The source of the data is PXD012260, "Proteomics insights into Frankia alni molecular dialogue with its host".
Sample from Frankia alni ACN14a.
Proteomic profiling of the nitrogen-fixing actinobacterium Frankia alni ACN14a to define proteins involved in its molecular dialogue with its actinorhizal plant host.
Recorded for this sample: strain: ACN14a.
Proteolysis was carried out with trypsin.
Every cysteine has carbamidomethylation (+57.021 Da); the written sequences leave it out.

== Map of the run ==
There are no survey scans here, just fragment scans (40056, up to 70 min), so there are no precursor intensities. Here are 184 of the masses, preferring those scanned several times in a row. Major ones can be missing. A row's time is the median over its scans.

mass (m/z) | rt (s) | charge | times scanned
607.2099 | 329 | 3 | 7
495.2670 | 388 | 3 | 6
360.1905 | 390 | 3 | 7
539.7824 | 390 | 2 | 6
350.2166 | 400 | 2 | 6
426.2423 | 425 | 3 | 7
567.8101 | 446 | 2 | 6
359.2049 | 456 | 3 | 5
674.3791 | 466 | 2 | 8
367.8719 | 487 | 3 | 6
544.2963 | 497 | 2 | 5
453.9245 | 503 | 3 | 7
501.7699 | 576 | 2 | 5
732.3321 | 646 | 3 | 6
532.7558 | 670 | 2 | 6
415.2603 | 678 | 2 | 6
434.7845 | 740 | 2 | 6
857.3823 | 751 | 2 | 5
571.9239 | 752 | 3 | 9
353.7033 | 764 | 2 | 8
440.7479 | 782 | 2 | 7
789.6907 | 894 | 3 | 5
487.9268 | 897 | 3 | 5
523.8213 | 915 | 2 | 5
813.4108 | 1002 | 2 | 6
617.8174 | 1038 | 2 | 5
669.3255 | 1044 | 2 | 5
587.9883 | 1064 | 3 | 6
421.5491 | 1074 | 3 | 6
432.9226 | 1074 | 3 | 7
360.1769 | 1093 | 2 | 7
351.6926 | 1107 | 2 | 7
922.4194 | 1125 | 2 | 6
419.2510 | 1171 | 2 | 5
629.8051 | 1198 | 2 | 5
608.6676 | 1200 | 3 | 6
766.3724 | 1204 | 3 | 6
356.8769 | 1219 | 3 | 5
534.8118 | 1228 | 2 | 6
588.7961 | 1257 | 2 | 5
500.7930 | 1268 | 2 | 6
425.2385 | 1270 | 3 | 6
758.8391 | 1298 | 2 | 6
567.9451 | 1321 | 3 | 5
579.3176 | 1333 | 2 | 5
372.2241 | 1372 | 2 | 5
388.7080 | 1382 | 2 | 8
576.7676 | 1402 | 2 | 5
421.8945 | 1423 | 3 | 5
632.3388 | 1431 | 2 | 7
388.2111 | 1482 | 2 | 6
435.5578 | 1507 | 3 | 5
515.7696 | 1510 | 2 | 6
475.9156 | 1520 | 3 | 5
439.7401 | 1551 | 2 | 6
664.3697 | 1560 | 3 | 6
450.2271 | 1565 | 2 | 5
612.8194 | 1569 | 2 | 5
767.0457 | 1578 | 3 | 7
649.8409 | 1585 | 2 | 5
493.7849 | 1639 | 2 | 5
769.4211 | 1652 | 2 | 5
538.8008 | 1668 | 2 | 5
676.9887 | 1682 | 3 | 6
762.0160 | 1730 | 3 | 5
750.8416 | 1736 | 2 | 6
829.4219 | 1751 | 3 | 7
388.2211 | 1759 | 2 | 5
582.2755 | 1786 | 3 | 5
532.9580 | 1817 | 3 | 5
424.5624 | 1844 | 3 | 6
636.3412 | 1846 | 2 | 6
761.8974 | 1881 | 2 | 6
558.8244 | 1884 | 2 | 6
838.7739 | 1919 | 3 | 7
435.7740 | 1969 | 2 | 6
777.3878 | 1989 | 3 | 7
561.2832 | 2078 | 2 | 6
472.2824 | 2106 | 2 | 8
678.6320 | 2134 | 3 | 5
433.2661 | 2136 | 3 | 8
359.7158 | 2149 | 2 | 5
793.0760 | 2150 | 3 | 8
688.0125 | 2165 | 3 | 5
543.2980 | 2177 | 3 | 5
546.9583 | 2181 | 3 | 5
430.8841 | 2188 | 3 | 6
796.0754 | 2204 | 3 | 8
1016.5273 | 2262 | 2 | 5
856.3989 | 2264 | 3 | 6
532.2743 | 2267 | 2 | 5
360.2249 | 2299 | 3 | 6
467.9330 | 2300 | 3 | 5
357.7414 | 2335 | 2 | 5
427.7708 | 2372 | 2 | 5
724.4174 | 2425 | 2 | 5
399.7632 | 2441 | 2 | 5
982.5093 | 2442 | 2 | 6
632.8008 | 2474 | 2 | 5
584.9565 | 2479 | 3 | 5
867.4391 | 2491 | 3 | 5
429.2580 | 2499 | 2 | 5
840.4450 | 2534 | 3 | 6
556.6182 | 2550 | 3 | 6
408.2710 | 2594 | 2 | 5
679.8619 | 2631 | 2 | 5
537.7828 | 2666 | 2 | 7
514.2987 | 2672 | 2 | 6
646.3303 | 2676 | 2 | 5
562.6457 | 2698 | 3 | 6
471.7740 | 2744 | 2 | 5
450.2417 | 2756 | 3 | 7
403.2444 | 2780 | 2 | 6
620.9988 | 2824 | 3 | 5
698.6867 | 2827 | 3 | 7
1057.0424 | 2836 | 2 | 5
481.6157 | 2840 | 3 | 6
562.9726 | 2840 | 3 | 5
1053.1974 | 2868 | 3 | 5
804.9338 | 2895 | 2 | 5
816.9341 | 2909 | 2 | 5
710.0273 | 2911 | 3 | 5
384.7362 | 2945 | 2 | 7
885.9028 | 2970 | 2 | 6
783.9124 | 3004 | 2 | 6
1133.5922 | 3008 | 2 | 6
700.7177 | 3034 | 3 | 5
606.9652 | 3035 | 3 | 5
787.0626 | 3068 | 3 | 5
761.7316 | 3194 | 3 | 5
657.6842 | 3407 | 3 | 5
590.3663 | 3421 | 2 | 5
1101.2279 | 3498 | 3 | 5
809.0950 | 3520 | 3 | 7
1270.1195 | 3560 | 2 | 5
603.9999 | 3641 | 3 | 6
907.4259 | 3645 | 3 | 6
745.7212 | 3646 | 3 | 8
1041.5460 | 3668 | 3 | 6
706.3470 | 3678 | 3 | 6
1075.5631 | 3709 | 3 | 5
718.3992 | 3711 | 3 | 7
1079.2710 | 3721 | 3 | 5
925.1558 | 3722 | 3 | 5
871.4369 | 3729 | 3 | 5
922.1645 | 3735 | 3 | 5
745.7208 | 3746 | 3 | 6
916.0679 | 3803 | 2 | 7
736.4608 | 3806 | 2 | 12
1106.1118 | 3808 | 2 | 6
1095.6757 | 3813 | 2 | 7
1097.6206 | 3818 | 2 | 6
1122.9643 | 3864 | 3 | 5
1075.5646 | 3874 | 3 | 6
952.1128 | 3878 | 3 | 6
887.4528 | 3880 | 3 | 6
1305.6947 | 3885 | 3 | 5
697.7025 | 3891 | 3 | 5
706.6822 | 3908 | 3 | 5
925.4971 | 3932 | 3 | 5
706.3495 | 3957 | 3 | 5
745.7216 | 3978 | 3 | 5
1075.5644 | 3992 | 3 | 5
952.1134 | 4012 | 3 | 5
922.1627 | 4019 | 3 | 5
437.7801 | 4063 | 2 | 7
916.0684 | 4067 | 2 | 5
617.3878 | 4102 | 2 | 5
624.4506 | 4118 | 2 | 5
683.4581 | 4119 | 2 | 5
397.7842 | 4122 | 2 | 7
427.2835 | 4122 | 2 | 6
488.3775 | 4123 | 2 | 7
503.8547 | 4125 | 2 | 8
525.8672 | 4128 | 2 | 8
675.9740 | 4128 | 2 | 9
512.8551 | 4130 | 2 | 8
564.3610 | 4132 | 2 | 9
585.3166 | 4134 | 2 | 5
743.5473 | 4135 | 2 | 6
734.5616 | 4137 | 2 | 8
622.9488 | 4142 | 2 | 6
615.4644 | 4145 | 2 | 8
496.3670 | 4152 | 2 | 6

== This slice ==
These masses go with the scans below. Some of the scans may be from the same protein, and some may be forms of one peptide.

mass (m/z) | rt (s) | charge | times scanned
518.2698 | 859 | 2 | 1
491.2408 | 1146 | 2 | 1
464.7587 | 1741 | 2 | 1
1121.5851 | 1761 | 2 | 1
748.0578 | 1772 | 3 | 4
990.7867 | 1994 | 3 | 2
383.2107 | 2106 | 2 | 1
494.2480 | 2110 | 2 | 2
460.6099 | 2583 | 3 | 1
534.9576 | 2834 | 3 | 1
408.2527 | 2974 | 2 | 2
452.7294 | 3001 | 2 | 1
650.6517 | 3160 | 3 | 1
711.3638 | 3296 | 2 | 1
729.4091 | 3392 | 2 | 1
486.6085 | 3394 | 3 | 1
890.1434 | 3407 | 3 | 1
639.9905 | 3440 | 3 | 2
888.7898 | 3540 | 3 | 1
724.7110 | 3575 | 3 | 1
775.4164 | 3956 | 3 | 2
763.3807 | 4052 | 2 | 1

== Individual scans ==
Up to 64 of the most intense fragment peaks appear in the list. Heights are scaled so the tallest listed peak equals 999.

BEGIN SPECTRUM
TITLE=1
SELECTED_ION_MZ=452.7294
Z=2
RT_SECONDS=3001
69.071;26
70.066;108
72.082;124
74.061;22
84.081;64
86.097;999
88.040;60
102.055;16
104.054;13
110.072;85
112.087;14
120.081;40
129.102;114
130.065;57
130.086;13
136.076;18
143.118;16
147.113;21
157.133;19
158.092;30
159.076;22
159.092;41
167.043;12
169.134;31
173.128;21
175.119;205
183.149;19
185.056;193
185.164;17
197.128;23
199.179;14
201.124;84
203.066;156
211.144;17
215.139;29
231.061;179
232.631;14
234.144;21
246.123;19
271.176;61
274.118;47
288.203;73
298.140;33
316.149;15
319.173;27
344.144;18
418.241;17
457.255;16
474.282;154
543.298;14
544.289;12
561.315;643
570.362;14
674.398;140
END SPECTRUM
Likeliest peptide: DDISWLR
Chance of being right: 0.99
Fragment annotation: 175.119: y1 +R, 288.203: y2 +L, 474.282: y3 +W, 561.315: y4 +S, 674.398: y5 +I, 231.061: b2 +DD, 344.144: b3 +I, 158.092: y1-NH3, 271.176: y2-NH3, 457.255: y3-NH3, 544.289: y4-NH3, 88.040: a1, 203.066: a2, 316.149: a3, 173.128: int(IS-CO), 201.124: int(IS), 246.123: int(SW-CO), 274.118: int(SW), 86.097: immonium L/I, 112.087: immonium R-NH3, 159.092: immonium W

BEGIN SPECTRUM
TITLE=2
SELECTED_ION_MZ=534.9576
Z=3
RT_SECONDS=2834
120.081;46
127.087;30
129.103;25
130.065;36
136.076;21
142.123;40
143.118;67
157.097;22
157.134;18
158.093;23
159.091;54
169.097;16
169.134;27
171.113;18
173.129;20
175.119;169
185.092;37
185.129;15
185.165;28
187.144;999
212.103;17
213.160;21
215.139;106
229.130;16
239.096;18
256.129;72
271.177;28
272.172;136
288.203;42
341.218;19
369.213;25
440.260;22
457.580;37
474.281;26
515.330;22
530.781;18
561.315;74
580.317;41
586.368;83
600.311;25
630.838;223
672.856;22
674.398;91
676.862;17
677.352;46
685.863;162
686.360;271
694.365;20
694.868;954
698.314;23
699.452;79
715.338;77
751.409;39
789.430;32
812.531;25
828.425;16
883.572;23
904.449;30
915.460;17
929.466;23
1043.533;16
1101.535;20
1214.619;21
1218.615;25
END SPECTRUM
Relative to scan 1, this peptide measures about 698.41 Da heavier. The peaks in common include scan 1's y1, y2, y3, y4 and y5. Moved by the same mass: that scan's b2 to 929.466 (b8 here).
Likeliest peptide: TIQTVRDDISWLR
Chance of being right: 0.99
Fragment annotation: 175.119: y1 +R, 288.203: y2 +L, 474.281: y3 +W, 561.315: y4 +S, 674.398: y5 +I, 789.430: y6 +D, 904.449: y7 +D, 530.781: y8++ +R, 580.317: y9++ +V, 630.838: y10++ +T, 694.868: y11++ +Q, 751.409: y12++ +I, 215.139: b2 +TI, 929.466: b8, 158.093: y1-NH3, 271.177: y2-NH3, 229.130: y3-NH3++, 1043.533: y8-NH3, 685.863: y11-H2O++, 686.360: y11-NH3++, 187.144: a2, 159.091: immonium W
Likely interfering peptide: SPALIAVVAAR, charge 2, m/z 534.33; its peaks: 185.092: b2, 256.129: b3, 369.213: b4, 515.330: y5, 586.368: y6, 699.452: y7, 812.531: y8, 883.572: y9

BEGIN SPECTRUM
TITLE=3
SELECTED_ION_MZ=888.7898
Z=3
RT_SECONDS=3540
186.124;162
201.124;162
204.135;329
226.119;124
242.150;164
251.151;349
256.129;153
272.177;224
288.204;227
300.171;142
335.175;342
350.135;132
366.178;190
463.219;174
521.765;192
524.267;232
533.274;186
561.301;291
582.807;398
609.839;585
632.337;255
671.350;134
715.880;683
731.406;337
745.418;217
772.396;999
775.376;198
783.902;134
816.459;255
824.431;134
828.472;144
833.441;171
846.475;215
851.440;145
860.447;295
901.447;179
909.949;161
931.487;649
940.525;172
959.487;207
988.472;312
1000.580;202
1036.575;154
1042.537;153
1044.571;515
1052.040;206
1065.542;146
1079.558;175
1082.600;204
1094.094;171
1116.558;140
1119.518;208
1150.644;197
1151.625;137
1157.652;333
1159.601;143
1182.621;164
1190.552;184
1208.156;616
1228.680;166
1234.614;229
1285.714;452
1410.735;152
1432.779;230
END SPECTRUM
Likeliest peptide: ISFDVGKVWSDPDLRAELMAVMGK
Chance of being right: 0.90
Fragment annotation: 204.135: y2 +GK, 335.175: y3 +M, 609.839: y11++, 715.880: y13++ +PD, 909.949: y16++ +WSD, 959.487: y17++ +V, 1052.040: y19++ +GK, 201.124: b2 +IS, 463.219: b4 +FD, 846.475: b8, 1234.614: b11 +WSD, 186.124: y2-H2O, 350.135: int(SFD)

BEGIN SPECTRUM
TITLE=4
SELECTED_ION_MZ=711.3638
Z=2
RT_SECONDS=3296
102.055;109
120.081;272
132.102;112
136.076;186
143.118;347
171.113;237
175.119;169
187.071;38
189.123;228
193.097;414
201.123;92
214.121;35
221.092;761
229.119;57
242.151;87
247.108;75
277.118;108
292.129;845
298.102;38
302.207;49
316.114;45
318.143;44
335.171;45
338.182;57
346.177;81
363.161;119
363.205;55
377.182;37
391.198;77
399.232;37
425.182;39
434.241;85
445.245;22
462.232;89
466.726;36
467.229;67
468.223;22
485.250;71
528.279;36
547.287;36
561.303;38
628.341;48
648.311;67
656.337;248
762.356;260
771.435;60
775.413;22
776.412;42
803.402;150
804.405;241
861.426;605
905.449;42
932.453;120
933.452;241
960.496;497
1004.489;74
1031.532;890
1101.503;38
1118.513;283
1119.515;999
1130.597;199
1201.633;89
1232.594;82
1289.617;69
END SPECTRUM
Likeliest peptide: GYAVAVVNYFYR
Chance of being right: 0.99
Fragment annotation: 175.119: y1 +R, 338.182: y2 +Y, 485.250: y3 +F, 648.311: y4 +Y, 762.356: y5 +N, 861.426: y6 +V, 960.496: y7 +V, 1031.532: y8 +A, 1130.597: y9 +V, 1201.633: y10 +A, 221.092: b2 +GY, 292.129: b3 +A, 391.198: b4 +V, 462.232: b5 +A, 561.303: b6 +V, 468.223: y3-NH3, 193.097: a2, 363.205: a4, 434.241: a5, 143.118: int(AV-CO), 171.113: int(AV), 214.121: int(VN), 242.151: int(AVA), 377.182: int(VNY), 425.182: int(NYF), 120.081: immonium F, 136.076: immonium Y

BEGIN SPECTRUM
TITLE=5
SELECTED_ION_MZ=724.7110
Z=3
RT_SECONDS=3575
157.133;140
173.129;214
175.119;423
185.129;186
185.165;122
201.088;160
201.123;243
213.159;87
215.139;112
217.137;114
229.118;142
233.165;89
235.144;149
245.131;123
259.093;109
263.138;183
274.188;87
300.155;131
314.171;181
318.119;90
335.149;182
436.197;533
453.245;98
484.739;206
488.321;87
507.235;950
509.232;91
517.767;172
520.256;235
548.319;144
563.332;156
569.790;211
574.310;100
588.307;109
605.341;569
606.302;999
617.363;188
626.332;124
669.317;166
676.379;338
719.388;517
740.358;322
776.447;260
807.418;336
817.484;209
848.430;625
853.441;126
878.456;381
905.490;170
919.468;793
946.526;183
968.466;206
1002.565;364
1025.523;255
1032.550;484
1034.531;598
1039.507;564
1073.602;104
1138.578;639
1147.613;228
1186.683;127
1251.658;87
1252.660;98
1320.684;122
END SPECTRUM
Likeliest peptide: HLQAIGGVEELFAMAGPYLR
Chance of being right: 0.99
Fragment annotation: 175.119: y1 +R, 548.319: y4 +PYL, 605.341: y5 +G, 676.379: y6 +A, 807.418: y7 +M, 878.456: y8 +A, 1025.523: y9 +F, 563.332: b5, 776.447: b8 +GGV, 905.490: b9 +E, 453.245: b9++, 1034.531: b10 +E, 517.767: b10++, 1147.613: b11 +L, 574.310: b11++, 853.441: y16-NH3++

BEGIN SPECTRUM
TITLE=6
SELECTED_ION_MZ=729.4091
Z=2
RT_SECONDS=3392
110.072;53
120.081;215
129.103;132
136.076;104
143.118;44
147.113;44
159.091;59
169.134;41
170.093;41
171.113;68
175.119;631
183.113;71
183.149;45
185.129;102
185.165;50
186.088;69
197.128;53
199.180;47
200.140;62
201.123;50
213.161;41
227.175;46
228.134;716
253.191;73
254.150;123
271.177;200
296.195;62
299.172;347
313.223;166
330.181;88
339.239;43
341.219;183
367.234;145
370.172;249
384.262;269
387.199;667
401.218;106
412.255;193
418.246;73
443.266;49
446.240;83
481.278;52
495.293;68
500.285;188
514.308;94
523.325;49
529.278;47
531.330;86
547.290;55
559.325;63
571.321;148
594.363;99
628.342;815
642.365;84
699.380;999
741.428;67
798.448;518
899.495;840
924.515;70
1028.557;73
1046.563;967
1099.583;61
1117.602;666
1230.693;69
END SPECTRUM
Likeliest peptide: GGLLAFTVAGAIPDR
Chance of being right: 0.99
Fragment annotation: 175.119: y1 +R, 387.199: y3 +PD, 500.285: y4 +I, 571.321: y5 +A, 628.342: y6 +G, 699.380: y7 +A, 798.448: y8 +V, 899.495: y9 +T, 1046.563: y10 +F, 1117.602: y11 +A, 1230.693: y12 +L, 228.134: b3 +GGL, 341.219: b4 +L, 412.255: b5 +A, 559.325: b6 +F, 370.172: y3-NH3, 1028.557: y10-H2O, 1099.583: y11-H2O, 642.365: b7-H2O, 741.428: b8-H2O, 200.140: a3, 313.223: a4, 384.262: a5, 531.330: a6, 143.118: int(GL-CO), 171.113: int(GL), 183.113: int(TV-H2O), 185.129: int(LA), 199.180: int(LL-CO), 201.123: int(TV), 227.175: int(LL), 299.172: int(VAGA), 120.081: immonium F

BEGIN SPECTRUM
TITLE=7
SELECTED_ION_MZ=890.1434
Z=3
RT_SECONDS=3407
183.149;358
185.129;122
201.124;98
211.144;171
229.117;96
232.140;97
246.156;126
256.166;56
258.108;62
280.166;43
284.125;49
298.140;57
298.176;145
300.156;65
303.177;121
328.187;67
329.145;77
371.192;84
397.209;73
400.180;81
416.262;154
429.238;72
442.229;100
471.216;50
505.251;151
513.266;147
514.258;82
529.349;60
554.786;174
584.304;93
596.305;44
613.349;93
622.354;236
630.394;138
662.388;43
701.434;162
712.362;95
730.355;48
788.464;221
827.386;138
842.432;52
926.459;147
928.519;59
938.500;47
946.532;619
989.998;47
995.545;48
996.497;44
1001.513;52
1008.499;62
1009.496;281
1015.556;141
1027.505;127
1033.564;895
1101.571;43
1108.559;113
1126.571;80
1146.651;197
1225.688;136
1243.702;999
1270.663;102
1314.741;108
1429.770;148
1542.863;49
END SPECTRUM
Likeliest peptide: LAADAAAQDVTVLDAPISGTSATILAGR
Chance of being right: 0.99
Fragment annotation: 232.140: y2 +GR, 303.177: y3 +A, 416.262: y4 +L, 529.349: y5 +I, 630.394: y6 +T, 701.434: y7 +A, 788.464: y8 +S, 946.532: y10 +GT, 1033.564: y11 +S, 1146.651: y12 +I, 1243.702: y13 +P, 622.354: y13++, 1314.741: y14 +A, 1429.770: y15 +D, 1542.863: y16 +L, 185.129: b2 +LA, 256.166: b3 +A, 371.192: b4 +D, 442.229: b5 +A, 513.266: b6 +A, 584.304: b7 +A, 712.362: b8 +Q, 827.386: b9 +D, 926.459: b10 +V, 1027.505: b11 +T, 1126.571: b12 +V, 928.519: y10-H2O, 1015.556: y11-H2O, 1225.688: y13-H2O, 613.349: y13-H2O++, 1009.496: b11-H2O, 1108.559: b12-H2O, 183.149: int(PI-CO), 201.124: int(VT), 211.144: int(PI), 229.117: int(LD), 258.108: int(AAD), 280.166: int(PIS-H2O), 284.125: int(DAP), 298.176: int(PIS), 300.156: int(LDA), 328.187: int(VLD), 329.145: int(AADA), 397.209: int(LDAP), 429.238: int(TVLD)

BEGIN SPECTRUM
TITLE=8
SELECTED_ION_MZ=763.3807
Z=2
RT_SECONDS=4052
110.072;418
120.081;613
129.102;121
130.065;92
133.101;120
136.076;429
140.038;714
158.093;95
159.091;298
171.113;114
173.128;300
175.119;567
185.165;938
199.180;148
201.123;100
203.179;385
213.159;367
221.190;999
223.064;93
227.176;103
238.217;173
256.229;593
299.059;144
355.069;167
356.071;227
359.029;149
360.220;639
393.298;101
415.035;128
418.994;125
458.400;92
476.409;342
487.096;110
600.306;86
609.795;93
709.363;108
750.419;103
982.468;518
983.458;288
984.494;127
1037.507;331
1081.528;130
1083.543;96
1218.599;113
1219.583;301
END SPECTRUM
Likeliest peptide: no confident match

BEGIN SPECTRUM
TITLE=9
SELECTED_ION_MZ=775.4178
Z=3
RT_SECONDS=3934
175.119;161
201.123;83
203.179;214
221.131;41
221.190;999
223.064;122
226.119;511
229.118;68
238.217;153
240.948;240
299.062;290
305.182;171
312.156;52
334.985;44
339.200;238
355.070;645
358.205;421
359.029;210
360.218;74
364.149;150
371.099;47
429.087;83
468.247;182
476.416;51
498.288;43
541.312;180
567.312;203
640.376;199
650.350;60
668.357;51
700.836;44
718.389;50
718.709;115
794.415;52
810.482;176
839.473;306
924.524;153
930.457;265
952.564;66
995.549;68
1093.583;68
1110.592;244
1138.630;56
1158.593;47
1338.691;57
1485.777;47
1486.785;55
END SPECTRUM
Likeliest peptide: no peptide assigned
Part of the spectrum fits: GLPQIEVTFDIDANGIVHVSAK, charge 3, m/z 775.08; its peaks: 305.182: y3, 541.312: y5, 640.376: y6, 810.482: y8, 924.524: y9, 1110.592: y11, 1485.777: y14

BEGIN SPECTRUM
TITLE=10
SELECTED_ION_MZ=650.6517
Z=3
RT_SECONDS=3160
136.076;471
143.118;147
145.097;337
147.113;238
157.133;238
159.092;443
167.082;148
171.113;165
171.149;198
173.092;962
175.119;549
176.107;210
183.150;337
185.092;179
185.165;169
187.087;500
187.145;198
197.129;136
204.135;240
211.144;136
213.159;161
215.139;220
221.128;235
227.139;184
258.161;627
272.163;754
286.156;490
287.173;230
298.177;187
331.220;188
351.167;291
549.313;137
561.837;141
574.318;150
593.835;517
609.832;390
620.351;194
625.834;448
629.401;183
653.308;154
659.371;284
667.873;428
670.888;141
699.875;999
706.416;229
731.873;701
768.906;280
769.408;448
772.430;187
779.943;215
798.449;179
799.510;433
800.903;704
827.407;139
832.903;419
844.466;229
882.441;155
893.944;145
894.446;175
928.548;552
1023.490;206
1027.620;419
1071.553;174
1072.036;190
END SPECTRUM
Likeliest peptide: VWSDPDLRAELM(+15.99)AVM(+15.99)GK
Chance of being right: 0.90
Fragment annotation: 147.113: y1 +K, 204.135: y2 +G, 351.167: y3 +M(+15.99), 625.834: y11++, 731.873: y13++ +PD, 832.903: y15++ +SD, 286.156: b2 +VW, 287.173: y3-CH4SO, 593.835: y11-CH4SO++, 699.875: y13-CH4SO++, 800.903: y15-CH4SO++, 1023.490: b9-NH3, 258.161: a2, 159.092: immonium W
Likely interfering peptide: TAVVEGLAQAIVK, charge 2, m/z 649.89; its peaks: 173.092: b2, 272.163: b3, 629.401: y6, 928.548: y9, 1027.620: y10

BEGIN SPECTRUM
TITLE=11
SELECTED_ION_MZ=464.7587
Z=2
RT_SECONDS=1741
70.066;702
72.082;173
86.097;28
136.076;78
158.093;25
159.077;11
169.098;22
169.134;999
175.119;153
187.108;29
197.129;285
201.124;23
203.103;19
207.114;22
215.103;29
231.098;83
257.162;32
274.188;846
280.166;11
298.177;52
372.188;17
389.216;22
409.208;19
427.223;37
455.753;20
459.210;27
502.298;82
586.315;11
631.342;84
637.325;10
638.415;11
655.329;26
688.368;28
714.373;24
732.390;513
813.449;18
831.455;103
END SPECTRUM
Likeliest peptide: PVTEIDVR
Chance of being right: 0.99
Fragment annotation: 175.119: y1 +R, 274.188: y2 +V, 389.216: y3 +D, 502.298: y4 +I, 631.342: y5 +E, 732.390: y6 +T, 831.455: y7 +V, 197.129: b2 +PV, 298.177: b3 +T, 427.223: b4 +E, 655.329: b6 +ID, 158.093: y1-NH3, 257.162: y2-NH3, 372.188: y3-NH3, 714.373: y6-H2O, 813.449: y7-H2O, 280.166: b3-H2O, 409.208: b4-H2O, 637.325: b6-H2O, 169.134: a2, 455.753: precursor-H2O++, 187.108: int(DV-CO), 201.124: int(VT), 203.103: int(TE-CO), 215.103: int(DV), 231.098: int(TE), 459.210: int(TEID), 70.066: immonium P, 72.082: immonium V, 86.097: immonium L/I

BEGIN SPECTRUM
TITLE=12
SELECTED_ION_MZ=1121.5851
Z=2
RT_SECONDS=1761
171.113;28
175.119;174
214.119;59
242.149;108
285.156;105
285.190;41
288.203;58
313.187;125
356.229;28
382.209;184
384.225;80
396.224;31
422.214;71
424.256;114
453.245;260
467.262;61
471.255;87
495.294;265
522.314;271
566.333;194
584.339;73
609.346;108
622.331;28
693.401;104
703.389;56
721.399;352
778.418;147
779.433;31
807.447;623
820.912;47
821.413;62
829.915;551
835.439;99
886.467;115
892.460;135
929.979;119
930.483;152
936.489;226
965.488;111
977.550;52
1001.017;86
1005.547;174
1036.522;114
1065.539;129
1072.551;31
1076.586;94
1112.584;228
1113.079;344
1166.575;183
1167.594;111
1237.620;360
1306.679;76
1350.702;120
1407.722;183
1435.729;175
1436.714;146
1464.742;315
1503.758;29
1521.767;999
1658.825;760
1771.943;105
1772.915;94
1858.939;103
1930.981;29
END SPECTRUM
Likeliest peptide: VAAAASIHGGGIATEEPTSPHLR
Chance of being right: 0.99
Fragment annotation: 175.119: y1 +R, 288.203: y2 +L, 522.314: y4 +PH, 609.346: y5 +S, 807.447: y7 +PT, 936.489: y8 +E, 1065.539: y9 +E, 1166.575: y10 +T, 1237.620: y11 +A, 1350.702: y12 +I, 1407.722: y13 +G, 1464.742: y14 +G, 1521.767: y15 +G, 1658.825: y16 +H, 829.915: y16++, 886.467: y17++ +I, 1858.939: y18 +S, 929.979: y18++, 965.488: y19++ +A, 1001.017: y20++ +A, 1036.522: y21++ +A, 171.113: b2 +VA, 242.149: b3 +A, 313.187: b4 +A, 384.225: b5 +A, 471.255: b6 +S, 584.339: b7 +I, 721.399: b8 +H, 778.418: b9 +G, 835.439: b10 +G, 892.460: b11 +G, 1005.547: b12 +I, 1076.586: b13 +A, 1306.679: b15 +TE, 1435.729: b16 +E, 1503.758: y15-H2O, 820.912: y16-H2O++, 453.245: b6-H2O, 566.333: b7-H2O, 703.389: b8-H2O, 285.190: a4, 356.229: a5, 693.401: a8, 977.550: a12, 1112.584: precursor-H2O++, 1113.079: precursor-NH3++, 214.119: int(AAA), 285.156: int(AAAA), 821.413: y16-H2O++ isotope, 930.483: y18++ isotope

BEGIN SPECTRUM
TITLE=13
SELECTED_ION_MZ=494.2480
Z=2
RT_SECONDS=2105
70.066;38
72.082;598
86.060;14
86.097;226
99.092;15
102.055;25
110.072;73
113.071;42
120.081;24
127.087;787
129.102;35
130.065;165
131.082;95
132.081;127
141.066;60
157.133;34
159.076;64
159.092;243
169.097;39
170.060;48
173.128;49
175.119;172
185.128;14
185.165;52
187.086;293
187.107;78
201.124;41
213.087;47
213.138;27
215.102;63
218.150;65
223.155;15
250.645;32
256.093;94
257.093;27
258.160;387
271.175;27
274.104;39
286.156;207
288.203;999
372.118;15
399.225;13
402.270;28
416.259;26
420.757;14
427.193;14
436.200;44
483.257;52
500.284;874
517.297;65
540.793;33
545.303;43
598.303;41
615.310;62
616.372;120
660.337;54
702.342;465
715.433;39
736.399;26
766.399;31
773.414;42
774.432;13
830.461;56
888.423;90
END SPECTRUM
Likeliest peptide: VWSDPDLR
Chance of being right: 0.99
Fragment annotation: 175.119: y1 +R, 288.203: y2 +L, 500.284: y4 +PD, 250.645: y4++, 615.310: y5 +D, 702.342: y6 +S, 888.423: y7 +W, 286.156: b2 +VW, 271.175: y2-NH3, 483.257: y4-NH3, 436.200: y7-NH3++, 258.160: a2, 213.087: int(DP), 70.066: immonium P, 72.082: immonium V, 86.097: immonium L/I, 159.092: immonium W
Likely interfering peptide: GTDVVDAIAK, charge 2, m/z 494.77; its peaks: 159.076: b2, 218.150: y2, 274.104: b3, 402.270: y4, 517.297: y5, 715.433: y7, 830.461: y8

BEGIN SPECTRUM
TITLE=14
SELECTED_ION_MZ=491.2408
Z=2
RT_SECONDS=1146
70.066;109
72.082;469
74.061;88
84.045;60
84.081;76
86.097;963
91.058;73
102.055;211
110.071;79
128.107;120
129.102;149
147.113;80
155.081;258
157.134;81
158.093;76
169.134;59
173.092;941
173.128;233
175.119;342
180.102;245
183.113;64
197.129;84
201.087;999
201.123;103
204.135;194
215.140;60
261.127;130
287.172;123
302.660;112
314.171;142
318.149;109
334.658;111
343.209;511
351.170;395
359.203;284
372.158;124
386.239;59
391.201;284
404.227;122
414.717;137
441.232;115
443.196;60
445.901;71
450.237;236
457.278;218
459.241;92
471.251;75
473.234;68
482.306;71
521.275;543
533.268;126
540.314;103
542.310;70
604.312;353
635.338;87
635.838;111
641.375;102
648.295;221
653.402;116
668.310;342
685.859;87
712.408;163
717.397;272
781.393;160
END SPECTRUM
Relative to scan 10, the neutral mass is about 968.47 Da lighter. Shared peaks include that scan's y1, y2 and y3.
Likeliest peptide: AELM(+15.99)AVM(+15.99)GK
Chance of being right: 0.99
Fragment annotation: 147.113: y1 +K, 204.135: y2 +G, 351.170: y3 +M(+15.99), 450.237: y4 +V, 521.275: y5 +A, 668.310: y6 +M(+15.99), 334.658: y6++, 781.393: y7 +L, 391.201: y7++, 201.087: b2 +AE, 314.171: b3 +L, 129.102: y1-H2O, 287.172: y3-CH4SO, 386.239: y4-CH4SO, 457.278: y5-CH4SO, 604.312: y6-CH4SO, 302.660: y6-CH4SO++, 717.397: y7-CH4SO, 359.203: y7-CH4SO++, 443.196: b4-H2O, 173.092: a2, 459.241: precursor-CH4SO++, 261.127: int(LM(+15.99)), 318.149: int(M(+15.99)AV), 72.082: immonium V, 84.045: immonium E-H2O, 84.081: immonium K-NH3, 86.097: immonium L/I, 102.055: immonium E

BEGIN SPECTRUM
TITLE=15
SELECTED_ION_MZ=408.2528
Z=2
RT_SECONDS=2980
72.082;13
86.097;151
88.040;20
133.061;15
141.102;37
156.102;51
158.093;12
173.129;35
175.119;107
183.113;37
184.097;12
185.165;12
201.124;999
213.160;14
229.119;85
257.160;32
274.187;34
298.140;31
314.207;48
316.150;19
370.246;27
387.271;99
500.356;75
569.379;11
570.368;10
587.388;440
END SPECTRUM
Likeliest peptide: DISLLVR
Chance of being right: 0.99
Fragment annotation: 175.119: y1 +R, 274.187: y2 +V, 387.271: y3 +L, 500.356: y4 +L, 587.388: y5 +S, 229.119: b2 +DI, 316.150: b3 +S, 158.093: y1-NH3, 257.160: y2-NH3, 370.246: y3-NH3, 569.379: y5-H2O, 298.140: b3-H2O, 88.040: a1, 201.124: a2, 185.165: int(LV-CO), 213.160: int(LV), 314.207: int(ISL), 72.082: immonium V, 86.097: immonium L/I

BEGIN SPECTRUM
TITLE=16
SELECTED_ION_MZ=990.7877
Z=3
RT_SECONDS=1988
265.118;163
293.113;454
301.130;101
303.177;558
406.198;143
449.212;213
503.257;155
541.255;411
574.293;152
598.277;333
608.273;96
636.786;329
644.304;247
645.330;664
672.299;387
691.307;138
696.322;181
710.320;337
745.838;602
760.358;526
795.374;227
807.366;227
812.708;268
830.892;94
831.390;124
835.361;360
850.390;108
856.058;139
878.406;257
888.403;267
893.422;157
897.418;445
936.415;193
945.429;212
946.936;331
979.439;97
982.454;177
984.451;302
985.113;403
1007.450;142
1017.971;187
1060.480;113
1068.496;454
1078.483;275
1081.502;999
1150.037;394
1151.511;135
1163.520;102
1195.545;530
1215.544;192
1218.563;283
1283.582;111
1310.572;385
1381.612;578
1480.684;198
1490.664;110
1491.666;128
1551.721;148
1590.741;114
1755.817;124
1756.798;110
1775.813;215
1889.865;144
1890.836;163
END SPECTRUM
Likeliest peptide: YELEHYTAAHGFAVADNPSHDAAAEQR
Chance of being right: 0.99
Fragment annotation: 303.177: y2 +QR, 503.257: y4 +AE, 574.293: y5 +A, 645.330: y6 +A, 760.358: y7 +D, 897.418: y8 +H, 449.212: y8++, 984.451: y9 +S, 1081.502: y10 +P, 541.255: y10++, 1195.545: y11 +N, 598.277: y11++, 1310.572: y12 +D, 1381.612: y13 +A, 691.307: y13++, 1480.684: y14 +V, 1551.721: y15 +A, 1755.817: y17 +GF, 878.406: y17++, 946.936: y18++ +H, 982.454: y19++ +A, 1017.971: y20++ +A, 1068.496: y21++ +T, 1150.037: y22++ +Y, 1218.563: y23++ +H, 893.422: y25+++ +LE, 293.113: b2 +YE, 406.198: b3 +L, 672.299: b5 +EH, 835.361: b6 +Y, 936.415: b7 +T, 1007.450: b8 +A, 1078.483: b9 +A, 1215.544: b10 +H, 608.273: b10++, 636.786: b11++ +G, 710.320: b12++ +F, 1490.664: b13 +A, 745.838: b13++, 795.374: b14++ +V, 830.892: b15++ +A, 1775.813: b16 +D, 888.403: b16++, 945.429: b17++ +N, 1163.520: b21++, 1060.480: b9-H2O, 265.118: a2, 644.304: a5, 807.366: a6, 985.113: precursor-NH3+++, 301.130: int(HY), 831.390: b15++ isotope, 1491.666: b13 isotope

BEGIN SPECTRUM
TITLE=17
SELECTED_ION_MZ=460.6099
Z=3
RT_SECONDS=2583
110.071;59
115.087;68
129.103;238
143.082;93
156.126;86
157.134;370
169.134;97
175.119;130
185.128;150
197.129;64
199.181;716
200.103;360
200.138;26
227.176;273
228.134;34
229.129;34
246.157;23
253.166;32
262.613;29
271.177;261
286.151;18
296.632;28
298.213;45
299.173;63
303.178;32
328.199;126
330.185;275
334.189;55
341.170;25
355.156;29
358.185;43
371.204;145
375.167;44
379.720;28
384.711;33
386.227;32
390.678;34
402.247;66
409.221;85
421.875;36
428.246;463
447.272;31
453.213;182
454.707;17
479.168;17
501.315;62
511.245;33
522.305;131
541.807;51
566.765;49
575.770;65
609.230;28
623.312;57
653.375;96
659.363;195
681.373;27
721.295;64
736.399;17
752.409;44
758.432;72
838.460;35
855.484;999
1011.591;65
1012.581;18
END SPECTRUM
Likeliest peptide: LLAAGVPVHLYAR
Chance of being right: 0.99
Fragment annotation: 175.119: y1 +R, 246.157: y2 +A, 409.221: y3 +Y, 522.305: y4 +L, 659.363: y5 +H, 330.185: y5++, 758.432: y6 +V, 379.720: y6++, 855.484: y7 +P, 428.246: y7++, 541.807: y10++ +AGV, 227.176: b2 +LL, 298.213: b3 +A, 229.129: y2-NH3, 371.204: y6-NH3++, 838.460: y7-NH3, 199.181: a2, 115.087: int(AA-CO), 143.082: int(AA), 157.134: int(LA-CO), 169.134: int(VP-CO), 185.128: int(LA), 197.129: int(VP), 200.103: int(AAG), 228.134: int(AGV), 299.173: int(AAGV), 334.189: int(PVH), 447.272: int(PVHL), 681.373: int(PVHLYA), 110.071: immonium H

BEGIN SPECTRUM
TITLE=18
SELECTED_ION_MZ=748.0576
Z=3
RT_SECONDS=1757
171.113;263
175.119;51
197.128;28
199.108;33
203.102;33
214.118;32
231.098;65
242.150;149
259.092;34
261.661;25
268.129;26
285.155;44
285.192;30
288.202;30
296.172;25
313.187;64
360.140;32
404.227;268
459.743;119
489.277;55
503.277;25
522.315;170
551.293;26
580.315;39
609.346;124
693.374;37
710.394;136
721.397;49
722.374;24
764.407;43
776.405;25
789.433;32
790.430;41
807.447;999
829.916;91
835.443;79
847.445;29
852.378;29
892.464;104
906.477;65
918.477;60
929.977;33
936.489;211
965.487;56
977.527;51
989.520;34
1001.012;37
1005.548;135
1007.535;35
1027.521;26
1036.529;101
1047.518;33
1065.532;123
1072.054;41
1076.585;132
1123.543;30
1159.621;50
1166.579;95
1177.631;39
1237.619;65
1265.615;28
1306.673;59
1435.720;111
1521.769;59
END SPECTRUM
Same neutral mass as scan 12, at another charge and at about the same time. Recurring here: that scan's y10, y11, y15, y16++, y18++, y19++, y20++ and y21++.
Likeliest peptide: VAAAASIHGGGIATEEPTSPHLR
Chance of being right: 0.99
Fragment annotation: 175.119: y1 +R, 288.202: y2 +L, 522.315: y4 +PH, 261.661: y4++, 609.346: y5 +S, 710.394: y6 +T, 807.447: y7 +P, 404.227: y7++, 936.489: y8 +E, 1065.532: y9 +E, 1166.579: y10 +T, 1237.619: y11 +A, 1521.769: y15, 829.916: y16++ +H, 929.977: y18++ +SI, 965.487: y19++ +A, 1001.012: y20++ +A, 1036.529: y21++ +A, 1072.054: y22++ +A, 171.113: b2 +VA, 242.150: b3 +A, 313.187: b4 +A, 721.397: b8, 835.443: b10 +GG, 892.464: b11 +G, 1005.548: b12 +I, 503.277: b12++, 1076.585: b13 +A, 1177.631: b14 +T, 1306.673: b15 +E, 1435.720: b16 +E, 296.172: y5-H2O++, 693.374: y6-NH3, 789.433: y7-H2O, 918.477: y8-H2O, 459.743: y8-H2O++, 1047.518: y9-H2O, 1027.521: y21-H2O++, 1159.621: b14-H2O, 580.315: b14-H2O++, 285.192: a4, 199.108: int(PT), 203.102: int(TE-CO), 214.118: int(AAA), 231.098: int(TE), 259.092: int(EE), 285.155: int(AAAA), 360.140: int(TEE)

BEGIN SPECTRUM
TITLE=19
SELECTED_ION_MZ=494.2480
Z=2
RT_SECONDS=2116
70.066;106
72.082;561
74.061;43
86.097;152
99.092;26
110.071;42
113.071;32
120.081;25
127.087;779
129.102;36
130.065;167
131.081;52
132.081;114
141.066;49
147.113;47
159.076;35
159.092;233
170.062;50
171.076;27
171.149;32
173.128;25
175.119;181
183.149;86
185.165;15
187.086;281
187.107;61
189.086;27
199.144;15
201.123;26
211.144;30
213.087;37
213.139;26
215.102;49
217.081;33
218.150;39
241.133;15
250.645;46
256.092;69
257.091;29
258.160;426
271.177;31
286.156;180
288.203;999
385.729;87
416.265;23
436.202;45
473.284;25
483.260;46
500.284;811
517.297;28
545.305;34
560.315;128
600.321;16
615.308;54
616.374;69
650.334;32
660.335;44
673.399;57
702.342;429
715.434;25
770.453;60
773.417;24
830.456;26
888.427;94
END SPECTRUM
Same precursor as scan 13 and at about the same time. Recurring here: that scan's b2, y1, y2, y4, y4++, y5, y6 and y7.
Likeliest peptide: VWSDPDLR
Chance of being right: 0.99
Fragment annotation: 175.119: y1 +R, 288.203: y2 +L, 500.284: y4 +PD, 250.645: y4++, 615.308: y5 +D, 702.342: y6 +S, 888.427: y7 +W, 286.156: b2 +VW, 271.177: y2-NH3, 483.260: y4-NH3, 436.202: y7-NH3++, 258.160: a2, 213.087: int(DP), 70.066: immonium P, 72.082: immonium V, 86.097: immonium L/I, 159.092: immonium W
Likely interfering peptide: TDPLSGLQR, charge 2, m/z 493.77; its peaks: 217.081: b2, 416.265: y3, 473.284: y4, 560.315: y5, 673.399: y6, 770.453: y7

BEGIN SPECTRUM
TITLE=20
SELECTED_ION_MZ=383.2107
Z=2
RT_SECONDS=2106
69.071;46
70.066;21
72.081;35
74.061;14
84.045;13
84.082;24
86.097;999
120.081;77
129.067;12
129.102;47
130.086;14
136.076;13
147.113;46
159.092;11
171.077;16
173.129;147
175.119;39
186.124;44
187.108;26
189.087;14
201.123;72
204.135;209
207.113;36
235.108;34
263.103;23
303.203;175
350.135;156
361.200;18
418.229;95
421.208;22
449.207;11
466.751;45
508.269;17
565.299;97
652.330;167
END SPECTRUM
Likeliest peptide: ISFDVGK
Chance of being right: 0.99
Fragment annotation: 147.113: y1 +K, 204.135: y2 +G, 303.203: y3 +V, 418.229: y4 +D, 565.299: y5 +F, 652.330: y6 +S, 201.123: b2 +IS, 129.102: y1-H2O, 130.086: y1-NH3, 186.124: y2-H2O, 187.108: y2-NH3, 173.129: a2, 207.113: int(SF-CO), 235.108: int(SF), 263.103: int(FD), 350.135: int(SFD), 449.207: int(SFDV), 72.081: immonium V, 84.082: immonium K-NH3, 86.097: immonium L/I, 120.081: immonium F

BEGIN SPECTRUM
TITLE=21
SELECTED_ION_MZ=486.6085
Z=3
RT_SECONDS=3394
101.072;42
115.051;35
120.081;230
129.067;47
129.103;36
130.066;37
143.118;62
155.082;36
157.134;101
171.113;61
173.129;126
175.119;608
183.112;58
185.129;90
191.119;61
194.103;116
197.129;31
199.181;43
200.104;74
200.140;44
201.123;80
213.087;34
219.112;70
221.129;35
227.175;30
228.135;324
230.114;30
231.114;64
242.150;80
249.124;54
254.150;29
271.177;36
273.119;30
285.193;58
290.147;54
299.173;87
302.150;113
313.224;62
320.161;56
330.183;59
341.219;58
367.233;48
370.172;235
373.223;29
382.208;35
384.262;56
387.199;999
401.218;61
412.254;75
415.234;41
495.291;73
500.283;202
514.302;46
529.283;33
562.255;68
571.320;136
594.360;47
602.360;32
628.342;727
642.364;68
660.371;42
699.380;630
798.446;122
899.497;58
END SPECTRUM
The same neutral mass as scan 6, at another charge and at about the same time. Recurring here: scan 6's y1, y3, y4, y5, y6, y7, y8 and y9.
Likeliest peptide: GGLLAFTVAGAIPDR
Chance of being right: 0.99
Fragment annotation: 175.119: y1 +R, 290.147: y2 +D, 387.199: y3 +P, 194.103: y3++, 500.283: y4 +I, 571.320: y5 +A, 628.342: y6 +G, 699.380: y7 +A, 798.446: y8 +V, 899.497: y9 +T, 115.051: b2 +GG, 228.135: b3 +L, 341.219: b4 +L, 412.254: b5 +A, 660.371: b7 +FT, 273.119: y2-NH3, 370.172: y3-NH3, 642.364: b7-H2O, 200.140: a3, 313.224: a4, 384.262: a5, 101.072: int(AG-CO), 129.067: int(AG), 143.118: int(GL-CO), 157.134: int(LA-CO), 171.113: int(GL), 173.129: int(TV-CO), 183.112: int(TV-H2O), 185.129: int(LA), 191.119: int(AF-CO), 199.181: int(LL-CO), 200.104: int(AGA), 201.123: int(TV), 213.087: int(PD), 219.112: int(AF), 221.129: int(FT-CO), 227.175: int(LL), 231.114: int(FT-H2O), 242.150: int(GAI), 249.124: int(FT), 299.173: int(VAGA), 302.150: int(AFT-H2O), 320.161: int(AFT), 120.081: immonium F

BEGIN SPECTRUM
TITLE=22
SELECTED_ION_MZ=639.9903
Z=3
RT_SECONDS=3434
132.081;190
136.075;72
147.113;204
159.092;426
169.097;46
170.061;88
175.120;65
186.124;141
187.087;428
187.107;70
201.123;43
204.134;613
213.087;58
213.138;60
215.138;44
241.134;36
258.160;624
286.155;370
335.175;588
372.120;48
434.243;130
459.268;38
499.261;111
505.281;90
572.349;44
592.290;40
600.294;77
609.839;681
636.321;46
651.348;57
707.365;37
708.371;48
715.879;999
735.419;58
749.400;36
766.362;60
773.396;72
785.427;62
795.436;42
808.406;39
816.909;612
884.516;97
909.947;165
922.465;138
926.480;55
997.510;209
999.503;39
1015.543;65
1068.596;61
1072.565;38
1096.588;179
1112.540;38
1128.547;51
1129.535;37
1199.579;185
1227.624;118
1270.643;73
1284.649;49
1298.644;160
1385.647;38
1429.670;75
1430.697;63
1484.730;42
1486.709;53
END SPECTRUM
Compared with scan 10, the neutral mass is about 31.98 Da lighter. Shared peaks include scan 10's b2, y1 and y2. Moved by the same mass, divided by the ion's charge: scan 10's y11++ to 609.839, y13++ to 715.879, y15++ to 816.909.
Likeliest peptide: VWSDPDLRAELMAVMGK
Chance of being right: 0.99
Fragment annotation: 147.113: y1 +K, 204.134: y2 +G, 335.175: y3 +M, 434.243: y4 +V, 505.281: y5 +A, 636.321: y6 +M, 749.400: y7 +L, 609.839: y11++, 715.879: y13++ +PD, 773.396: y14++ +D, 816.909: y15++ +S, 909.947: y16++ +W, 286.155: b2 +VW, 1484.730: b13, 186.124: y2-H2O, 187.107: y2-NH3, 707.365: y13-NH3++, 258.160: a2, 213.087: int(DP), 159.092: immonium W

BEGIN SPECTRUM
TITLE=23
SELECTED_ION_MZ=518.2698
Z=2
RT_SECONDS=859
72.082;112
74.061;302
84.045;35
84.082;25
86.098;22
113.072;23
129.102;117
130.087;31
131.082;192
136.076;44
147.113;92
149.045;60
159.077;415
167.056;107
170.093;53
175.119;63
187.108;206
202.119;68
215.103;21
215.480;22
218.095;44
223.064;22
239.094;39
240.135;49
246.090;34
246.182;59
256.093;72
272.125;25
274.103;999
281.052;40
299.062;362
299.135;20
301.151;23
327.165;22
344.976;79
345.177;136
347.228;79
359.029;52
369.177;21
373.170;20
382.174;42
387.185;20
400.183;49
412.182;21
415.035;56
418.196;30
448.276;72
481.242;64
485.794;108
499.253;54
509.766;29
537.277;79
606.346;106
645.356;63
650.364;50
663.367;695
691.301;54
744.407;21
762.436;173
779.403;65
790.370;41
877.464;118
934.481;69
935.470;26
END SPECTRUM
Likeliest peptide: TGDVGSATTVK
Chance of being right: 0.99
Fragment annotation: 147.113: y1 +K, 246.182: y2 +V, 347.228: y3 +T, 448.276: y4 +T, 606.346: y6 +SA, 663.367: y7 +G, 762.436: y8 +V, 877.464: y9 +D, 934.481: y10 +G, 159.077: b2 +TG, 274.103: b3 +D, 373.170: b4 +V, 129.102: y1-H2O, 130.087: y1-NH3, 645.356: y7-H2O, 256.093: b3-H2O, 412.182: b5-H2O, 74.061: a1, 131.082: a2, 345.177: a4, 187.108: int(DV-CO), 215.103: int(DV), 272.125: int(GDV), 72.082: immonium V, 84.082: immonium K-NH3
Likely interfering peptide: EKEIGAAYR, charge 2, m/z 518.77; its peaks: 175.119: y1, 387.185: b3, 537.277: y5, 650.364: y6, 779.403: y7

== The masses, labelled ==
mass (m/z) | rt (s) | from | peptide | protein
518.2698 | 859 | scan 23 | TGDVGSATTVK | Reductase (Q0RMX6)
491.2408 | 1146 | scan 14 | AELM(+15.99)AVM(+15.99)GK | Carboxymethylenebutenolidase (Q0RST8)
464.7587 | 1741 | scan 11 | PVTEIDVR | Carboxymethylenebutenolidase (Q0RST8)
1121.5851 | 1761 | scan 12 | VAAAASIHGGGIATEEPTSPHLR | Carboxymethylenebutenolidase (Q0RST8)
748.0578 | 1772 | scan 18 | VAAAASIHGGGIATEEPTSPHLR | Carboxymethylenebutenolidase (Q0RST8)
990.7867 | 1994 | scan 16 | YELEHYTAAHGFAVADNPSHDAAAEQR | Carboxymethylenebutenolidase (Q0RST8)
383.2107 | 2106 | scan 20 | ISFDVGK | Carboxymethylenebutenolidase (Q0RST8)
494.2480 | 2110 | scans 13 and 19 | VWSDPDLR | Carboxymethylenebutenolidase (Q0RST8)
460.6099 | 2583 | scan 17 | LLAAGVPVHLYAR | Reductase (Q0RMX6)
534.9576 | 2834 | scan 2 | TIQTVRDDISWLR | Integral membrane protein (Q0RBJ8)
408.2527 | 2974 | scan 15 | DISLLVR | Integral membrane protein (Q0RBJ8)
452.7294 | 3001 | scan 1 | DDISWLR | Integral membrane protein (Q0RBJ8)
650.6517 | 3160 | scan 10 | VWSDPDLRAELM(+15.99)AVM(+15.99)GK | Carboxymethylenebutenolidase (Q0RST8)
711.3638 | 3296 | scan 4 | GYAVAVVNYFYR | Carboxymethylenebutenolidase (Q0RST8)
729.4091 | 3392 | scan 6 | GGLLAFTVAGAIPDR | Carboxymethylenebutenolidase (Q0RST8)
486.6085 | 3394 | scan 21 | GGLLAFTVAGAIPDR | Carboxymethylenebutenolidase (Q0RST8)
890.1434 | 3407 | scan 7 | LAADAAAQDVTVLDAPISGTSATILAGR | Reductase (Q0RMX6)
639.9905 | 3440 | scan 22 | VWSDPDLRAELMAVMGK | Carboxymethylenebutenolidase (Q0RST8)
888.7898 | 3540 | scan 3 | ISFDVGKVWSDPDLRAELMAVMGK | Carboxymethylenebutenolidase (Q0RST8)
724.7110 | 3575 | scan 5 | HLQAIGGVEELFAMAGPYLR | Reductase (Q0RMX6)
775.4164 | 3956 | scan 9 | not assigned | -
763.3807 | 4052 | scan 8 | not assigned | -

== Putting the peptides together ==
- Scans 1, 2 and 15: 3 peptides of Integral membrane protein (FRAAL6563, Q0RBJ8). These scans cover residues 11-17 and 105-117 of its 170 residues.
- Scans 3, 4, 6, 10, 11, 12, 13, 14, 16, 18, 19, 20, 21 and 22: 10 peptides of Carboxymethylenebutenolidase (FRAAL0697, Q0RST8). These scans cover residues 2-9, 58-69, 73-96, 132-169 and 207-233 of its 249 residues.
- Scans 5, 7, 17 and 23: 4 peptides of Reductase (FRAAL2471, Q0RMX6). These scans cover residues 9-21, 94-121, 150-160 and 207-226 of its 262 residues.